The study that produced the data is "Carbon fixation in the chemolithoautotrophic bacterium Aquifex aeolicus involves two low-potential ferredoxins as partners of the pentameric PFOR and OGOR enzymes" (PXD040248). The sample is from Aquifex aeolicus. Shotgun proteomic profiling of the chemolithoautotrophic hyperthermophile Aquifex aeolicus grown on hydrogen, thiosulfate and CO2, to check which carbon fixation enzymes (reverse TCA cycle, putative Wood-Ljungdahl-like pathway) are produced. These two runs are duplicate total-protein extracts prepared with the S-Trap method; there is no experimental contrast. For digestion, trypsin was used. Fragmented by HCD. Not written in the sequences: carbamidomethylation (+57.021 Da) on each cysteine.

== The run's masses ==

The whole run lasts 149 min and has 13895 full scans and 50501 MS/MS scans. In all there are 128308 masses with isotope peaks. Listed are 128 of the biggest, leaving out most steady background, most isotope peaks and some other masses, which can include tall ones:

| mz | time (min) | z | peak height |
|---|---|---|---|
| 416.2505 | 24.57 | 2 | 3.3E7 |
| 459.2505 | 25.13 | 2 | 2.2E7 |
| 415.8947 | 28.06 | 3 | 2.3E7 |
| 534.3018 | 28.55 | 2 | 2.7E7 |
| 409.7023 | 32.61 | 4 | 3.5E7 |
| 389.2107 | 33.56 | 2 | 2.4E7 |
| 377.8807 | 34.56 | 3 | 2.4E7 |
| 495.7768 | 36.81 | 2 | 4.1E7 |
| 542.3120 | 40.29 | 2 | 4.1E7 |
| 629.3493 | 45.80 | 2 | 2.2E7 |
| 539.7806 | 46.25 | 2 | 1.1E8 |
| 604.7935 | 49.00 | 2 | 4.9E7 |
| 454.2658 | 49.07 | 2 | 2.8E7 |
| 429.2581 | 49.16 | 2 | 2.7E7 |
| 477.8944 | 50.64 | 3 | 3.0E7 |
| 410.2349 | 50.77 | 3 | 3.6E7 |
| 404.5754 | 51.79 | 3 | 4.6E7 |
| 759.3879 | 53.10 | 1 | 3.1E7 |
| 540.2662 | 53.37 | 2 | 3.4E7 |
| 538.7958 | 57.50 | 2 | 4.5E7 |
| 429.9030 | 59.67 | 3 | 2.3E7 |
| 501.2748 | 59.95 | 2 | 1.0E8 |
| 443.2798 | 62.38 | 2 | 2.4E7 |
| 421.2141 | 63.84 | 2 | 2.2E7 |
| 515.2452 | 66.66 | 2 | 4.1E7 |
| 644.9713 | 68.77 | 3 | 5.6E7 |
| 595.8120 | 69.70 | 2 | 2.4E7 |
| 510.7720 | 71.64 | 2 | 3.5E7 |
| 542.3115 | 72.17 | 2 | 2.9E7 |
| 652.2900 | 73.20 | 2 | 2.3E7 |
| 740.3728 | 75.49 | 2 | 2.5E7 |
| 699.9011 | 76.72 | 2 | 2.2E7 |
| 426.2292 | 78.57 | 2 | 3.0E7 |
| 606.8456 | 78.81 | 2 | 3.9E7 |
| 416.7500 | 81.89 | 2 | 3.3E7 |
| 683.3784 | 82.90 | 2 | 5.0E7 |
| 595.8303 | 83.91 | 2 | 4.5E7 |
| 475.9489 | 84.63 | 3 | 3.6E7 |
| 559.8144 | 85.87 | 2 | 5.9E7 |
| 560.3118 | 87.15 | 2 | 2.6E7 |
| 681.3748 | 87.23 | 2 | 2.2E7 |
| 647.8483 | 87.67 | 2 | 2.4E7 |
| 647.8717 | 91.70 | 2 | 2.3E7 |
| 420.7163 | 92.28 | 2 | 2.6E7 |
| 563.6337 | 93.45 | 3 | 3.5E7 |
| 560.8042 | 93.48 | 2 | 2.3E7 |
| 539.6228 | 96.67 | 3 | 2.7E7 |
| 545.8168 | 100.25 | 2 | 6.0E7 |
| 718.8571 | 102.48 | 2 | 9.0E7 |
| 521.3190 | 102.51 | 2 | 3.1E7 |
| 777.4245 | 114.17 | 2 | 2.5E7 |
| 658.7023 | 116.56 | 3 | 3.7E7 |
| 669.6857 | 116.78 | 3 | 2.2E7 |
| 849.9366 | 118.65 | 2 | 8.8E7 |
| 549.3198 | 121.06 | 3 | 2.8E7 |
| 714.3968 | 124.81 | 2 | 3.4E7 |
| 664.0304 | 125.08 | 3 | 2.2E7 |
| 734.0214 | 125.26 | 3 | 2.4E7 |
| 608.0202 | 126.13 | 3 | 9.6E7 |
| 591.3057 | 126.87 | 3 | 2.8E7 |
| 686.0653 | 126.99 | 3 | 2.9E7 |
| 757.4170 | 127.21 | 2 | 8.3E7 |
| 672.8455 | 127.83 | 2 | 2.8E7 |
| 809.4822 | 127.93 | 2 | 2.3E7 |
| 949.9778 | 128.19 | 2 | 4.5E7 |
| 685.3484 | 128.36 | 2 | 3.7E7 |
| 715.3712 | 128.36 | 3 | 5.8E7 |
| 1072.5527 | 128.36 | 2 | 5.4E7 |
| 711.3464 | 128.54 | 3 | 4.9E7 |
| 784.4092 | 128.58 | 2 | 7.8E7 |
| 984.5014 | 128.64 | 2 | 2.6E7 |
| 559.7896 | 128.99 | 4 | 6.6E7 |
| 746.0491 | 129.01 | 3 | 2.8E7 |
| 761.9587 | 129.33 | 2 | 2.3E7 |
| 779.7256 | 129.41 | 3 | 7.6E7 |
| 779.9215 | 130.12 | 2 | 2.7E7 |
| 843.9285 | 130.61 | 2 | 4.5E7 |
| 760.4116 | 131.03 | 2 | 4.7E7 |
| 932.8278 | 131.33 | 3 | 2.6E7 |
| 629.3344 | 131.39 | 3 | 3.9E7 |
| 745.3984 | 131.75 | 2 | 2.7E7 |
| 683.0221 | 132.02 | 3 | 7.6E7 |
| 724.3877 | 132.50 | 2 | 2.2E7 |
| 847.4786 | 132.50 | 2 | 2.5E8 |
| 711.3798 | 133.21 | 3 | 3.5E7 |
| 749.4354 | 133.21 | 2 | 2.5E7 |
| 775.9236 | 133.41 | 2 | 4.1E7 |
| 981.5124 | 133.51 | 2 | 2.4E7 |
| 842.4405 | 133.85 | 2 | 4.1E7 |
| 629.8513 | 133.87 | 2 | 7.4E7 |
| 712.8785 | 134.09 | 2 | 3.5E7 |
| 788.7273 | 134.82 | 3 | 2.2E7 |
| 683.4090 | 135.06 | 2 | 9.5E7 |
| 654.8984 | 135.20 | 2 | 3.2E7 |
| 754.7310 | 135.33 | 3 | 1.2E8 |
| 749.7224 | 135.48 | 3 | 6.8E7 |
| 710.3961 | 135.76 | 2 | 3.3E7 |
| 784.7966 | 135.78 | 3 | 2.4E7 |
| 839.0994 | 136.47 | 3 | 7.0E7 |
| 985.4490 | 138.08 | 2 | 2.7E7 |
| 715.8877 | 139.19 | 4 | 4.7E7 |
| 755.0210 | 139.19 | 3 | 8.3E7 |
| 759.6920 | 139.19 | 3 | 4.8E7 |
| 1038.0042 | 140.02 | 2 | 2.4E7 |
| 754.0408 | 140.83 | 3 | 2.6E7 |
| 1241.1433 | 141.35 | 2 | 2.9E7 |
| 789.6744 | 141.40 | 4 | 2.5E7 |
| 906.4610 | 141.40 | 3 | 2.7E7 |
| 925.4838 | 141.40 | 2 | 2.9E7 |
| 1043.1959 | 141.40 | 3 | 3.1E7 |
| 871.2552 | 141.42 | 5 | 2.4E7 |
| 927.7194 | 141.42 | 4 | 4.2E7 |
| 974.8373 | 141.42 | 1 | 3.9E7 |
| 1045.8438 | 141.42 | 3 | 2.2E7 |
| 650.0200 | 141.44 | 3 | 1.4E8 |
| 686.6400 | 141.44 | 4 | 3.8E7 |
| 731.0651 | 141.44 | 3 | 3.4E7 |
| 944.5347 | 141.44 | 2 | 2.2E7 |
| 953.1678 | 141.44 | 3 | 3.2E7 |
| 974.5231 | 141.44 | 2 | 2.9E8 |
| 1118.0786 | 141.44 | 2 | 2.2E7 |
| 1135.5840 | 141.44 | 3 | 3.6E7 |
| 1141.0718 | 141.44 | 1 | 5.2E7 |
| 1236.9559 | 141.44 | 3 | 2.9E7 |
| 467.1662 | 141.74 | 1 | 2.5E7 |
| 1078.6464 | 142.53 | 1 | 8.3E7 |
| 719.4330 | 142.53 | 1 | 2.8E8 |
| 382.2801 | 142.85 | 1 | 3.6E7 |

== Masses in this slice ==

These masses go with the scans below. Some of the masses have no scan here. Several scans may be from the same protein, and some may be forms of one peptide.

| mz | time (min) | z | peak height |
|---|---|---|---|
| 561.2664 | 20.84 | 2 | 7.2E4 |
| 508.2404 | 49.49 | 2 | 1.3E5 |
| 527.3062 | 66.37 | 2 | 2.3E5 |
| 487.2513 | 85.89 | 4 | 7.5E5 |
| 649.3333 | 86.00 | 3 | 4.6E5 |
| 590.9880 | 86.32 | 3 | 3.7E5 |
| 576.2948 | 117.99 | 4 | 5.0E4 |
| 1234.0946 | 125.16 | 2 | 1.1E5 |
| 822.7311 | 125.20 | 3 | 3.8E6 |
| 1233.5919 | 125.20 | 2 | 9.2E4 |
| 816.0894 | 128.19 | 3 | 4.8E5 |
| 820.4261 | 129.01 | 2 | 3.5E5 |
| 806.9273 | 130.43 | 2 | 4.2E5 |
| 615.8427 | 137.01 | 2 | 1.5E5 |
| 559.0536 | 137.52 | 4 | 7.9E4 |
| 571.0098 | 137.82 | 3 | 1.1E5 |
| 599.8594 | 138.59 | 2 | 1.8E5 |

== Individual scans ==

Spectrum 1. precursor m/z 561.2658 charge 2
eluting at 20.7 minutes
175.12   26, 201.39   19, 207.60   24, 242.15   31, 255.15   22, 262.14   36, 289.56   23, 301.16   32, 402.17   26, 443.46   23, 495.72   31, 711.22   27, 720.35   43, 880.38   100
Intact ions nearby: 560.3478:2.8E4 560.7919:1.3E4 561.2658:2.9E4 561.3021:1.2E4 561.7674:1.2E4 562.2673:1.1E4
Possible peptides: {"IQCSGNLSDK": "90%"}
Interpreted peaks:
b2: 242.15
y2: 262.14
y9-H2O++: 495.72
y7: 720.35
y8: 880.38

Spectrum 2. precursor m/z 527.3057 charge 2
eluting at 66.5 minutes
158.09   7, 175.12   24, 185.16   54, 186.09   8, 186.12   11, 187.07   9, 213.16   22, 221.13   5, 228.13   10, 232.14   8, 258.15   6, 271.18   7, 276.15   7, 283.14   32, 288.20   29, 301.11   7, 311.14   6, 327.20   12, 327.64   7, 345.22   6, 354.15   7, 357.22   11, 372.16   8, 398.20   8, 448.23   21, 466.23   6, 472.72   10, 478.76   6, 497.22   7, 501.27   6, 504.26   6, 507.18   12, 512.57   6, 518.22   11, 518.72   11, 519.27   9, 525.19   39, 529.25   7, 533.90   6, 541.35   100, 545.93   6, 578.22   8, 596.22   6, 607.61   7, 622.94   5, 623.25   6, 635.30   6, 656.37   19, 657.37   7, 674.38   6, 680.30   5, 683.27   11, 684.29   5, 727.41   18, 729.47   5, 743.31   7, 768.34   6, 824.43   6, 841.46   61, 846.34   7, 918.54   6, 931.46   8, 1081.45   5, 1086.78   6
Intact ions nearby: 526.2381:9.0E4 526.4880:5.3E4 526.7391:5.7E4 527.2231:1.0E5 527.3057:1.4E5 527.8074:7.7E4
Possible peptides: {"VLNADPVIGR": "99%"}
Interpreted peaks:
y1-NH3: 158.09
y1: 175.12
a2: 185.16
int NA: 186.09
int AD: 187.07
b2: 213.16
int LN: 228.13
y2: 232.14
y5++: 271.18
int NAD: 301.11
b3: 327.20
y3: 345.22
y5: 541.35
y6: 656.37
y7: 727.41
y8-NH3: 824.43
y8: 841.46

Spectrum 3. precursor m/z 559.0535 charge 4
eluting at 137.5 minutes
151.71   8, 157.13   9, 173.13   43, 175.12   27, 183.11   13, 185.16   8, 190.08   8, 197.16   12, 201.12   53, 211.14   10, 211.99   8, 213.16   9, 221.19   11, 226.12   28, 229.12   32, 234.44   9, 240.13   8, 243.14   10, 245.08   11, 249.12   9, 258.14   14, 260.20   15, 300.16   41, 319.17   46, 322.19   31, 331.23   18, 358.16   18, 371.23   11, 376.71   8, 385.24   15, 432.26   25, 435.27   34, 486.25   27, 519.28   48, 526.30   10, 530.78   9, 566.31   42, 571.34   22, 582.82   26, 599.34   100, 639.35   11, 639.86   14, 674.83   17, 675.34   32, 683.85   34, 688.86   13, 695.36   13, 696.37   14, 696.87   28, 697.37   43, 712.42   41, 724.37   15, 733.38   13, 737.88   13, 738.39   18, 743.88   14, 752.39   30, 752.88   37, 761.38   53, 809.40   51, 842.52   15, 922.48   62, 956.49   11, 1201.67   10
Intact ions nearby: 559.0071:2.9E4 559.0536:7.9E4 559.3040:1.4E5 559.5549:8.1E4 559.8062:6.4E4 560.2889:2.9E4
Possible peptides: {"KEEVLLEDINKLNEMIFR": "99%"}
Interpreted peaks:
y1: 175.12
int VL-CO: 185.16
int EV-CO: 201.12
int VL: 213.16
int EV: 229.12
b2-H2O: 240.13
int NK: 243.14
int ED: 245.08
b2: 258.14
y2: 322.19
int EEV: 358.16
y3: 435.27
b4: 486.25
y4: 566.31
a5: 571.34
y9++: 582.82
b5: 599.34
y10++: 639.35
y10++ 13C: 639.86
y5: 695.36
y11++: 696.87
b6: 712.42
y12-H2O++: 752.39
y12-NH3++: 752.88
y12++: 761.38
y6: 809.40
y7: 922.48
b8: 956.49

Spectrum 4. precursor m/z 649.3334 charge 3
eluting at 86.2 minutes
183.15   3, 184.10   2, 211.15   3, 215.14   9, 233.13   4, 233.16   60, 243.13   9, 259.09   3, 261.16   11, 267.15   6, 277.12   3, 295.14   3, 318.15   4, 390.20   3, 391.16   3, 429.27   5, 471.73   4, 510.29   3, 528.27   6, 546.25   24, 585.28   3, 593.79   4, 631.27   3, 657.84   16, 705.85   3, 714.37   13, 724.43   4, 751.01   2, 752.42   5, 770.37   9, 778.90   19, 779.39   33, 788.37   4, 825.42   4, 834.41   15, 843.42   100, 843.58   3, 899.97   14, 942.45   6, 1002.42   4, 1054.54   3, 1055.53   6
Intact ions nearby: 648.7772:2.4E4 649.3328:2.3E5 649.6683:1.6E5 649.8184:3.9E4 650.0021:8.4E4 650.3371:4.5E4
Possible peptides: {"FIEEIPEEERRELEK": "90%"}
Interpreted peaks:
int IP-CO: 183.15
int IP: 211.15
int IE-CO: 215.14
a2: 233.16
int IE: 243.13
int EE: 259.09
b2: 261.16
b3: 390.20
y10++: 657.84
b11-H2O++: 705.85
y11++: 714.37
b12-H2O++: 770.37
y12++: 778.90
b12++: 779.39
y13-H2O++: 834.41
y13++: 843.42
y14++: 899.97

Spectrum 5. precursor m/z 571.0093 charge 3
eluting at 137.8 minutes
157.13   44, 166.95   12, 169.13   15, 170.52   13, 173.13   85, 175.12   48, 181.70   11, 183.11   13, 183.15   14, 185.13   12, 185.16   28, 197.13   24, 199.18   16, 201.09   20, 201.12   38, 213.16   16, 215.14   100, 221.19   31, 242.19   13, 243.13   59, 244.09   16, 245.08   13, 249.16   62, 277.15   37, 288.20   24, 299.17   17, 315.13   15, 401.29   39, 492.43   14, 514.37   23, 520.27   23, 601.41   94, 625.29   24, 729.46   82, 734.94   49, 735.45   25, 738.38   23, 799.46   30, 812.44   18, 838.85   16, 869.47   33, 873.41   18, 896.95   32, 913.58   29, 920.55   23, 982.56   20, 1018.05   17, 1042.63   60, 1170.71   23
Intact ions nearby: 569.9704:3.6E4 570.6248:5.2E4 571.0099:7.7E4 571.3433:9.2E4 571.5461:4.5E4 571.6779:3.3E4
Possible peptides: {"IENALKEAIQSLLLR": "99%"}
Interpreted peaks:
int AL-CO: 157.13
int SL-CO: 173.13
y1: 175.12
int SL-H2O: 183.11
int AL: 185.13
int EA: 201.09
int SL: 201.12
a2: 215.14
int LK: 242.19
b2: 243.13
int EN: 244.09
y2: 288.20
int NAL: 299.17
int ENA: 315.13
y3: 401.29
y4: 514.37
y5: 601.41
y6: 729.46
y13++: 734.94
y14++: 799.46
b8: 869.47
y8: 913.58
b9: 982.56
y9: 1042.63
y10: 1170.71

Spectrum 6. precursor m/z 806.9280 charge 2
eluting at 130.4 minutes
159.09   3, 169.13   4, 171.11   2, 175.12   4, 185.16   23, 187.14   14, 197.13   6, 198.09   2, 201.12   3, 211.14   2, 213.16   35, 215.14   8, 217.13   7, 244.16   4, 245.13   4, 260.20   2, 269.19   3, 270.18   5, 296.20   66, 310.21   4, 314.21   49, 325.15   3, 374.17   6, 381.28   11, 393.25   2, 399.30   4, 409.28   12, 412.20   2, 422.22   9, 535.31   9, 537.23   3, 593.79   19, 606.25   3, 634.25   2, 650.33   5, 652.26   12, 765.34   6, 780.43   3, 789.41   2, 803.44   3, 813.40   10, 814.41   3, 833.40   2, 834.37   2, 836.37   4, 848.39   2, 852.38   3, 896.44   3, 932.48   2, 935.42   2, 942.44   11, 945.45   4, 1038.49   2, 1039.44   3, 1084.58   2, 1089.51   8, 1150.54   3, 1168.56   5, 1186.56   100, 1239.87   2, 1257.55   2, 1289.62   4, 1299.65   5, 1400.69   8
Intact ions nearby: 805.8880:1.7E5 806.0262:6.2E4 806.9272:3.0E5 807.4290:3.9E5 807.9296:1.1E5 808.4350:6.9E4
Possible peptides: {"VLTIPFEYDISTSK": "99%"}
Interpreted peaks:
a2: 185.16
int LT-CO: 187.14
int LT-H2O: 197.13
int IS: 201.12
int IP: 211.14
b2: 213.16
int LT: 215.14
int PF-CO: 217.13
int PF: 245.13
b3-H2O: 296.20
b3: 314.21
int PFE: 374.17
b4-H2O: 409.28
y4: 422.22
y5: 535.31
int PFEY: 537.23
y10++: 593.79
y6: 650.33
int PFEYD: 652.26
int PFEYDI: 765.34
y7: 813.40
y8: 942.44
y9: 1089.51
y10-H2O: 1168.56
y10: 1186.56
y11: 1299.65
y12: 1400.69

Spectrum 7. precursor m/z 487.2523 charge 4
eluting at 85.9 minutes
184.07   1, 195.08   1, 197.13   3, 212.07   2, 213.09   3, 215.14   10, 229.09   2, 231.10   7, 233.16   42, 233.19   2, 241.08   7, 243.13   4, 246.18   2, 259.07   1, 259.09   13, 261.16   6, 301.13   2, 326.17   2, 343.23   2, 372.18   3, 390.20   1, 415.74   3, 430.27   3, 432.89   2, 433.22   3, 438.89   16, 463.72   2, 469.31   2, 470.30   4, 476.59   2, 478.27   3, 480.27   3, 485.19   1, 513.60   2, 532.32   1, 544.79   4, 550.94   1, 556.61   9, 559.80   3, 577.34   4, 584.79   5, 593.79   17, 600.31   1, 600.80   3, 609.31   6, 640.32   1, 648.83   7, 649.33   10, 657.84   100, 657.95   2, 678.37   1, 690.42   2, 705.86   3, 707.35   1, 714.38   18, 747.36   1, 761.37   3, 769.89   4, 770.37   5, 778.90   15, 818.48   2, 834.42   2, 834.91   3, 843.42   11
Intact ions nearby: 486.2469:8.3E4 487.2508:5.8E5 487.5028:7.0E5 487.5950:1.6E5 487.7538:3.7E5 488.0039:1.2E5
Same neutral mass as scan 4, in a different charge state and at about the same time. Recurring here: that scan's b2, b3, y10++, y11++, y12++ and y13++.
Possible peptides: {"FIEEIPEEERRELEK": "99%"}
Interpreted peaks:
int IE-CO: 215.14
int EE-CO: 231.10
a2: 233.16
int EE-H2O: 241.08
int IE: 243.13
int EE: 259.09
b2: 261.16
int IEE: 372.18
b3: 390.20
y6++: 415.74
y10+++: 438.89
y11+++: 476.59
y7++: 480.27
int PEEE: 485.19
y8++: 544.79
y14+++: 600.31
y9++: 609.31
y10-H2O++: 648.83
y10-NH3++: 649.33
y10++: 657.84
b11-H2O++: 705.86
y11++: 714.38
y12-H2O++: 769.89
b12-H2O++: 770.37
y12++: 778.90
y13-H2O++: 834.42
y13-NH3++: 834.91
y13++: 843.42
Likely interfering peptide: NNLYHQIFSPVK/3 at m/z 487.26, with b2 229.09, y2 246.18, y3 343.23, y4 430.27, y5 577.34, y6 690.42, y7 818.48

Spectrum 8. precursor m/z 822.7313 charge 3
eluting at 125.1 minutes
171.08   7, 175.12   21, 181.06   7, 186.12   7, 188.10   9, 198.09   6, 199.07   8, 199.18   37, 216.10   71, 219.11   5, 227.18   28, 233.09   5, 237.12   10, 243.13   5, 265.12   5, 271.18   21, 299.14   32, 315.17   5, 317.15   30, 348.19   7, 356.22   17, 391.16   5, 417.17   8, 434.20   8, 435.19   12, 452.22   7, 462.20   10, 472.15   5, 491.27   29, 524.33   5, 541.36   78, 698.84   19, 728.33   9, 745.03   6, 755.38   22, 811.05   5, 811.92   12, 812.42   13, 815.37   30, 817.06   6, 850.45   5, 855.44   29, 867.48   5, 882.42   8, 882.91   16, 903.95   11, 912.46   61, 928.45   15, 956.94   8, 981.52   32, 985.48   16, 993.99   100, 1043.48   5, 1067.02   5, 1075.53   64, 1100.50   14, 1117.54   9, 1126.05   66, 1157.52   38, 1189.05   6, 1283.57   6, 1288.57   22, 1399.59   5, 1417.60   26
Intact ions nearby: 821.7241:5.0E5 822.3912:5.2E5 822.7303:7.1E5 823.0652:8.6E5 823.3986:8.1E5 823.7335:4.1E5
Possible peptides: {"TNTYYNSLINWDNPNDPIRR": "99%"}
Interpreted peaks:
y1: 175.12
a2: 188.10
b2-H2O: 198.09
b2-NH3: 199.07
int LI-CO: 199.18
b2: 216.10
int LI: 227.18
int TY-CO: 237.12
int TY: 265.12
y4++: 271.18
b3-H2O: 299.14
int NSL: 315.17
b3: 317.15
b4-H2O: 462.20
y8++: 491.27
y4-NH3: 524.33
y4: 541.36
y11++: 698.84
y12++: 755.38
y13++: 811.92
y13++ 13C: 812.42
precursor-NH3+++: 817.06
y7-NH3: 850.45
y14++: 855.44
y7: 867.48
y15-NH3++: 903.95
y15++: 912.46
y8: 981.52
y16-NH3++: 985.48
y16++: 993.99
y17-NH3++: 1067.02
y17++: 1075.53
y18-NH3++: 1117.54
y18++: 1126.05

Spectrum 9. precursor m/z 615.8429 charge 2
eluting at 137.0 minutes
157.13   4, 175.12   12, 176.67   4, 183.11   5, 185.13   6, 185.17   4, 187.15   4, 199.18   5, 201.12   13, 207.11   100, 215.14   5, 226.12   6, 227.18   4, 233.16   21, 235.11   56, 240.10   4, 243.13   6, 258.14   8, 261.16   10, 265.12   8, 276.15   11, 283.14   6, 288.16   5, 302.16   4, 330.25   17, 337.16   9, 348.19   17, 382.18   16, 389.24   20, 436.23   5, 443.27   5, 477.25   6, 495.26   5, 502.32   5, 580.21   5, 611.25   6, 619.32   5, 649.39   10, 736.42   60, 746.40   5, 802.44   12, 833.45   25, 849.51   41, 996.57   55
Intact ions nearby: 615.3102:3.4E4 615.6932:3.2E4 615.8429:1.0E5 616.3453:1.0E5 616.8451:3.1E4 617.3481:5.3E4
Possible peptides: {"AYFLSFILEK": "99%"}
Interpreted peaks:
int LS-H2O: 183.11
int IL-CO: 199.18
int LS: 201.12
a2: 207.11
int LE-CO: 215.14
int IL: 227.18
int FL-CO: 233.16
b2: 235.11
int LE: 243.13
y2-H2O: 258.14
int FL: 261.16
y2: 276.15
int FLS: 348.19
b3: 382.18
y3: 389.24
b4-H2O: 477.25
b4: 495.26
y4: 502.32
y5: 649.39
y6: 736.42
y7: 849.51
y8: 996.57

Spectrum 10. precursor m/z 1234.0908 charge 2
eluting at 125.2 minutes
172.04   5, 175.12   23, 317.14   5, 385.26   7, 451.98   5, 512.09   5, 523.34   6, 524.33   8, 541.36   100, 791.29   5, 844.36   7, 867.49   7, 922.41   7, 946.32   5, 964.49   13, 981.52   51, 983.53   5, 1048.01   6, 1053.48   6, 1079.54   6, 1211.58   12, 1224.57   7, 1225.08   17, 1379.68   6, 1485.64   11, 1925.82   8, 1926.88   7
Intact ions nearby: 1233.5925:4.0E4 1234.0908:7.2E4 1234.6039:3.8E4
Possible peptides: {"TNTYYNSLINWDNPNDPIRR with an M+1 precursor": "85%"}
Interpreted peaks:
y1: 175.12
b3: 317.14
y4-H2O: 523.34
y4-NH3: 524.33
y4: 541.36
b7: 844.36
y7: 867.49
y8-NH3: 964.49
y8: 981.52
b9-NH3: 1053.48
y9-NH3: 1079.54
precursor-H2O++: 1224.57
precursor-NH3++: 1225.08
b12: 1485.64
b16: 1925.82

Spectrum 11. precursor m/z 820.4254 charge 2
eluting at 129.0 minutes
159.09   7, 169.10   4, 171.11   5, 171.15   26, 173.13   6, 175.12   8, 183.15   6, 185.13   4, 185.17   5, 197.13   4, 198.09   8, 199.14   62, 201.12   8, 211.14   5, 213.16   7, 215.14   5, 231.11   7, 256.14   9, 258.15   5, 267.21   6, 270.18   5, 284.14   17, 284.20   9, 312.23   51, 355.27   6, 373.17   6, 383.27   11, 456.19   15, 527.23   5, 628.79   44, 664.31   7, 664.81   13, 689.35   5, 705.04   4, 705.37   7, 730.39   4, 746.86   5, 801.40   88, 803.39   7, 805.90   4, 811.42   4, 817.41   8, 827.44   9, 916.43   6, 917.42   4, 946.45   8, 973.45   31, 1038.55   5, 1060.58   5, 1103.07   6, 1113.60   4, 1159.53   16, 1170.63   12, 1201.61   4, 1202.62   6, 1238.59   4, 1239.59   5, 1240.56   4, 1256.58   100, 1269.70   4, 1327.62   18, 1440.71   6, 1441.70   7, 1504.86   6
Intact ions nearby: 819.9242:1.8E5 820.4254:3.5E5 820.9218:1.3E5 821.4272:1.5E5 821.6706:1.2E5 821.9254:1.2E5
Possible peptides: {"VVIAPWGDPTNWQR with an M+1 precursor": "99%"}
Interpreted peaks:
immonium W: 159.09
int AP: 169.10
a2: 171.15
y1: 175.12
int IA: 185.13
int VI-CO: 185.17
b2: 199.14
int VI: 213.16
int PW-CO: 256.14
int PW: 284.14
int VIA: 284.20
b3: 312.23
a4: 355.27
b4: 383.27
int PWGD: 456.19
y10++: 628.79
y11++: 664.31
y11++ 13C: 664.81
y6: 801.40
y7: 916.43
y8: 973.45
y9: 1159.53
y10: 1256.58
y11: 1327.62
y12: 1440.71
y12 13C: 1441.70

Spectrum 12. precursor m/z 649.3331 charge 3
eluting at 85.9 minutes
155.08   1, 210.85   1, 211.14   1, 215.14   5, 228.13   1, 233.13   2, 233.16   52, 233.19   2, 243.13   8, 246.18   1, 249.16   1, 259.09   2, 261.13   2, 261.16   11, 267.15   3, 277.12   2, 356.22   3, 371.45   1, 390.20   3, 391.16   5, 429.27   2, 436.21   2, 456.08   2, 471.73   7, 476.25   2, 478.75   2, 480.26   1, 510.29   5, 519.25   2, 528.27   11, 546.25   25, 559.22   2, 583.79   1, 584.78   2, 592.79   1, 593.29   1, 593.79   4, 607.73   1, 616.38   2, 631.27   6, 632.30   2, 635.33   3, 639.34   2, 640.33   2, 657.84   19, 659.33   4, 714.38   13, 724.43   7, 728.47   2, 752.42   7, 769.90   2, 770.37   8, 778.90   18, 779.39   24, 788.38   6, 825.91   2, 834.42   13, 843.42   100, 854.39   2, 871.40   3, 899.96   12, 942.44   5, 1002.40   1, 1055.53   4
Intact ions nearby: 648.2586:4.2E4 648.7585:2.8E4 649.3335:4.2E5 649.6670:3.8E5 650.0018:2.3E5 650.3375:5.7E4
Same precursor as scan 4 and at about the same time. Shared peaks include that scan's b2, b3, b12++, y10++, y11++, y12++, y13++ and y14++.
Possible peptides: {"FIEEIPEEERRELEK": "99%"}
Interpreted peaks:
int IP: 211.14
int IE-CO: 215.14
a2: 233.16
int IE: 243.13
int EE: 259.09
b2: 261.16
b3: 390.20
y7++: 480.26
b4: 519.25
y10++: 657.84
y11++: 714.38
y12-H2O++: 769.90
b12-H2O++: 770.37
y12++: 778.90
b12++: 779.39
y13-H2O++: 834.42
y13++: 843.42
y14++: 899.96

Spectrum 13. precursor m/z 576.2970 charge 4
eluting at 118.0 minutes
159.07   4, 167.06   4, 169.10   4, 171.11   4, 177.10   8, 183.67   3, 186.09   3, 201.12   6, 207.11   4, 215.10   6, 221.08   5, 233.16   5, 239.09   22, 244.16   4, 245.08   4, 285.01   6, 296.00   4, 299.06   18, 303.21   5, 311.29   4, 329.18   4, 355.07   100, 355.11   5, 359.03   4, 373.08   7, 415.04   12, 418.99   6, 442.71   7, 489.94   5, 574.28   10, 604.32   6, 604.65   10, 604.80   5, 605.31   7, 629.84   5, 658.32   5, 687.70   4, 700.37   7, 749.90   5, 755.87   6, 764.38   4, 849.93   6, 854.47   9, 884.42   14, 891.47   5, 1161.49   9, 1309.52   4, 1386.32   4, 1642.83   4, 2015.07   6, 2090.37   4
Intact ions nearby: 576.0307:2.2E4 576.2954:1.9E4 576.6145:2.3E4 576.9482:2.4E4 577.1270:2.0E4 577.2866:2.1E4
Possible peptides: no confident match

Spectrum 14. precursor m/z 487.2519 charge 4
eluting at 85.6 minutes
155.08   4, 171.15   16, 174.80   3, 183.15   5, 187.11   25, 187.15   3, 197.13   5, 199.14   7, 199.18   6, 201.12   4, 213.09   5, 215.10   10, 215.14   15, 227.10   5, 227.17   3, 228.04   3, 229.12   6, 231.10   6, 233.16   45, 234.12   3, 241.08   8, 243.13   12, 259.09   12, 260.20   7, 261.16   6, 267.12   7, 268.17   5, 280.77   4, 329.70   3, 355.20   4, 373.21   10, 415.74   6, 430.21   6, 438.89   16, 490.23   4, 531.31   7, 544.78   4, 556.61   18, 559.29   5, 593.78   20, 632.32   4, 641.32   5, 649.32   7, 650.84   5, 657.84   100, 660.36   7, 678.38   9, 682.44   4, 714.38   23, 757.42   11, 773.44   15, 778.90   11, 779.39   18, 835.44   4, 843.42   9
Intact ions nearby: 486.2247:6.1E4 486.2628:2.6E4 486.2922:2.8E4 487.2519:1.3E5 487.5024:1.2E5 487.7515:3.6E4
Same neutral mass as scan 4, in a different charge state. The peaks in common include scan 4's b2, y10++, y11++, y12++ and y13++.
Possible peptides: {"FIEEIPEEERRELEK": "98%"}
Interpreted peaks:
int IE-CO: 215.14
int PE: 227.10
int EE-CO: 231.10
a2: 233.16
int EE-H2O: 241.08
int IE: 243.13
int EE: 259.09
b2: 261.16
y6++: 415.74
y10+++: 438.89
y8++: 544.78
b5: 632.32
y10-NH3++: 649.32
y10++: 657.84
y11++: 714.38
y12++: 778.90
y12++ 13C: 779.39
y13++: 843.42

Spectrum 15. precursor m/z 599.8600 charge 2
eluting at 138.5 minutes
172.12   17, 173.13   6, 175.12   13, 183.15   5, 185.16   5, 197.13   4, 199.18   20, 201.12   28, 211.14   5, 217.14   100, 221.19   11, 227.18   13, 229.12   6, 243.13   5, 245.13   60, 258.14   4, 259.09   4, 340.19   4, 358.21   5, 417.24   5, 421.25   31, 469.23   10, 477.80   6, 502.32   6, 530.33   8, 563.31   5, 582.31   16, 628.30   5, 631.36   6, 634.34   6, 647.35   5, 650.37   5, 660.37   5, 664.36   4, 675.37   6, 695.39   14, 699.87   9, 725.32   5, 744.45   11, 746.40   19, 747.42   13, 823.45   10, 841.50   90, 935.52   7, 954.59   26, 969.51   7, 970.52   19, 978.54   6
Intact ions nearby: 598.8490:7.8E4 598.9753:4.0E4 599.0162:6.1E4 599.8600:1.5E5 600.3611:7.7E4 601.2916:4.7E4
Possible peptides: {"MILPLEELLK": "99%"}
Interpreted peaks:
int LP-CO: 183.15
int IL-CO: 199.18
int LP: 211.14
a2: 217.14
int IL: 227.18
int LE: 243.13
b2: 245.13
int EE: 259.09
int PLE: 340.19
b3: 358.21
y7++: 421.25
int PLEE: 469.23
y8++: 477.80
y4: 502.32
int PLEEL: 582.31
y5: 631.36
int PLEELL: 695.39
y6: 744.45
y7: 841.50
y8: 954.59

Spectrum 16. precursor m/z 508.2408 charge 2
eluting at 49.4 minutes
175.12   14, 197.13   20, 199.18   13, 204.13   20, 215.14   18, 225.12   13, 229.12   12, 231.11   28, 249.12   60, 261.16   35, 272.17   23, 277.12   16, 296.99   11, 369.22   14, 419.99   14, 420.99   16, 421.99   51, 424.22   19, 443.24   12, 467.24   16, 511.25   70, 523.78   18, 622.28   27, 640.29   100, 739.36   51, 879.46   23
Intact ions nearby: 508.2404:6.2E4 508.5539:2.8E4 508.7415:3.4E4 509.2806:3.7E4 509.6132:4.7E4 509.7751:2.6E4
Possible peptides: {"EFVESYGGK": "99%"}
Interpreted peaks:
y2: 204.13
int VE: 229.12
a2: 249.12
y3: 261.16
b2: 277.12
y4: 424.22
y5: 511.25
y6-H2O: 622.28
y6: 640.29
y7: 739.36

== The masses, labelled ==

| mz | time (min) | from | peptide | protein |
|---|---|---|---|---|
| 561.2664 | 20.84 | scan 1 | IQCSGNLSDK | Uncharacterized protein (O66700) |
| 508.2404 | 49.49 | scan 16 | EFVESYGGK | tagD1 |
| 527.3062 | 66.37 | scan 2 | VLNADPVIGR | Uncharacterized protein (O66700) |
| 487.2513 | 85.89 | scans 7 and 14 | FIEEIPEEERRELEK | aq_1632 |
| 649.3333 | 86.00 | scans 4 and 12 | FIEEIPEEERRELEK | aq_1632 |
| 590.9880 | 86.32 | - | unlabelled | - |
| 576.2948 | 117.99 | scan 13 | unlabelled | - |
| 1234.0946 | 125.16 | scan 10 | TNTYYNSLINWDNPNDPIRR with an M+1 precursor | aq_1632 |
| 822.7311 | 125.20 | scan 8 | TNTYYNSLINWDNPNDPIRR | aq_1632 |
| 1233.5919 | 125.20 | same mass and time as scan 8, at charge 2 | TNTYYNSLINWDNPNDPIRR | aq_1632 |
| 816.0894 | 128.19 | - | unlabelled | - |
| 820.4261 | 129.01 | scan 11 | VVIAPWGDPTNWQR with an M+1 precursor | Uncharacterized protein (O66700) |
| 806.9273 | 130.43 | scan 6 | VLTIPFEYDISTSK | tagD1 |
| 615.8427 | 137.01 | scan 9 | AYFLSFILEK | Uncharacterized protein (O66700) |
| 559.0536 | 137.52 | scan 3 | KEEVLLEDINKLNEMIFR | Uncharacterized protein (O66700) |
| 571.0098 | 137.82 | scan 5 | IENALKEAIQSLLLR | Uncharacterized protein (O66700) |
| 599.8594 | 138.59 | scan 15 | MILPLEELLK | tagD1 |

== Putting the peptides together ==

- Scans 1, 2, 3, 5, 9 and 11: 6 peptides of Uncharacterized protein (aq_378, O66700). These scans cover residues 4-17, 65-74, 194-203, 328-337, 343-360 and 438-452 of its 453 residues.
- Scans 4, 7, 8, 10, 12 and 14: 2 peptides of Putative L-lysine 2,3-aminomutase aq_1632 (aq_1632, O67554). These scans cover residues 13-27 and 36-55 of its 374 residues.
- Scans 6, 15 and 16: 3 peptides of D-glycero-beta-D-manno-heptose 1-phosphate adenylyltransferase (tagD1, O66572). These scans cover residues 1-10 and 123-145 of its 157 residues.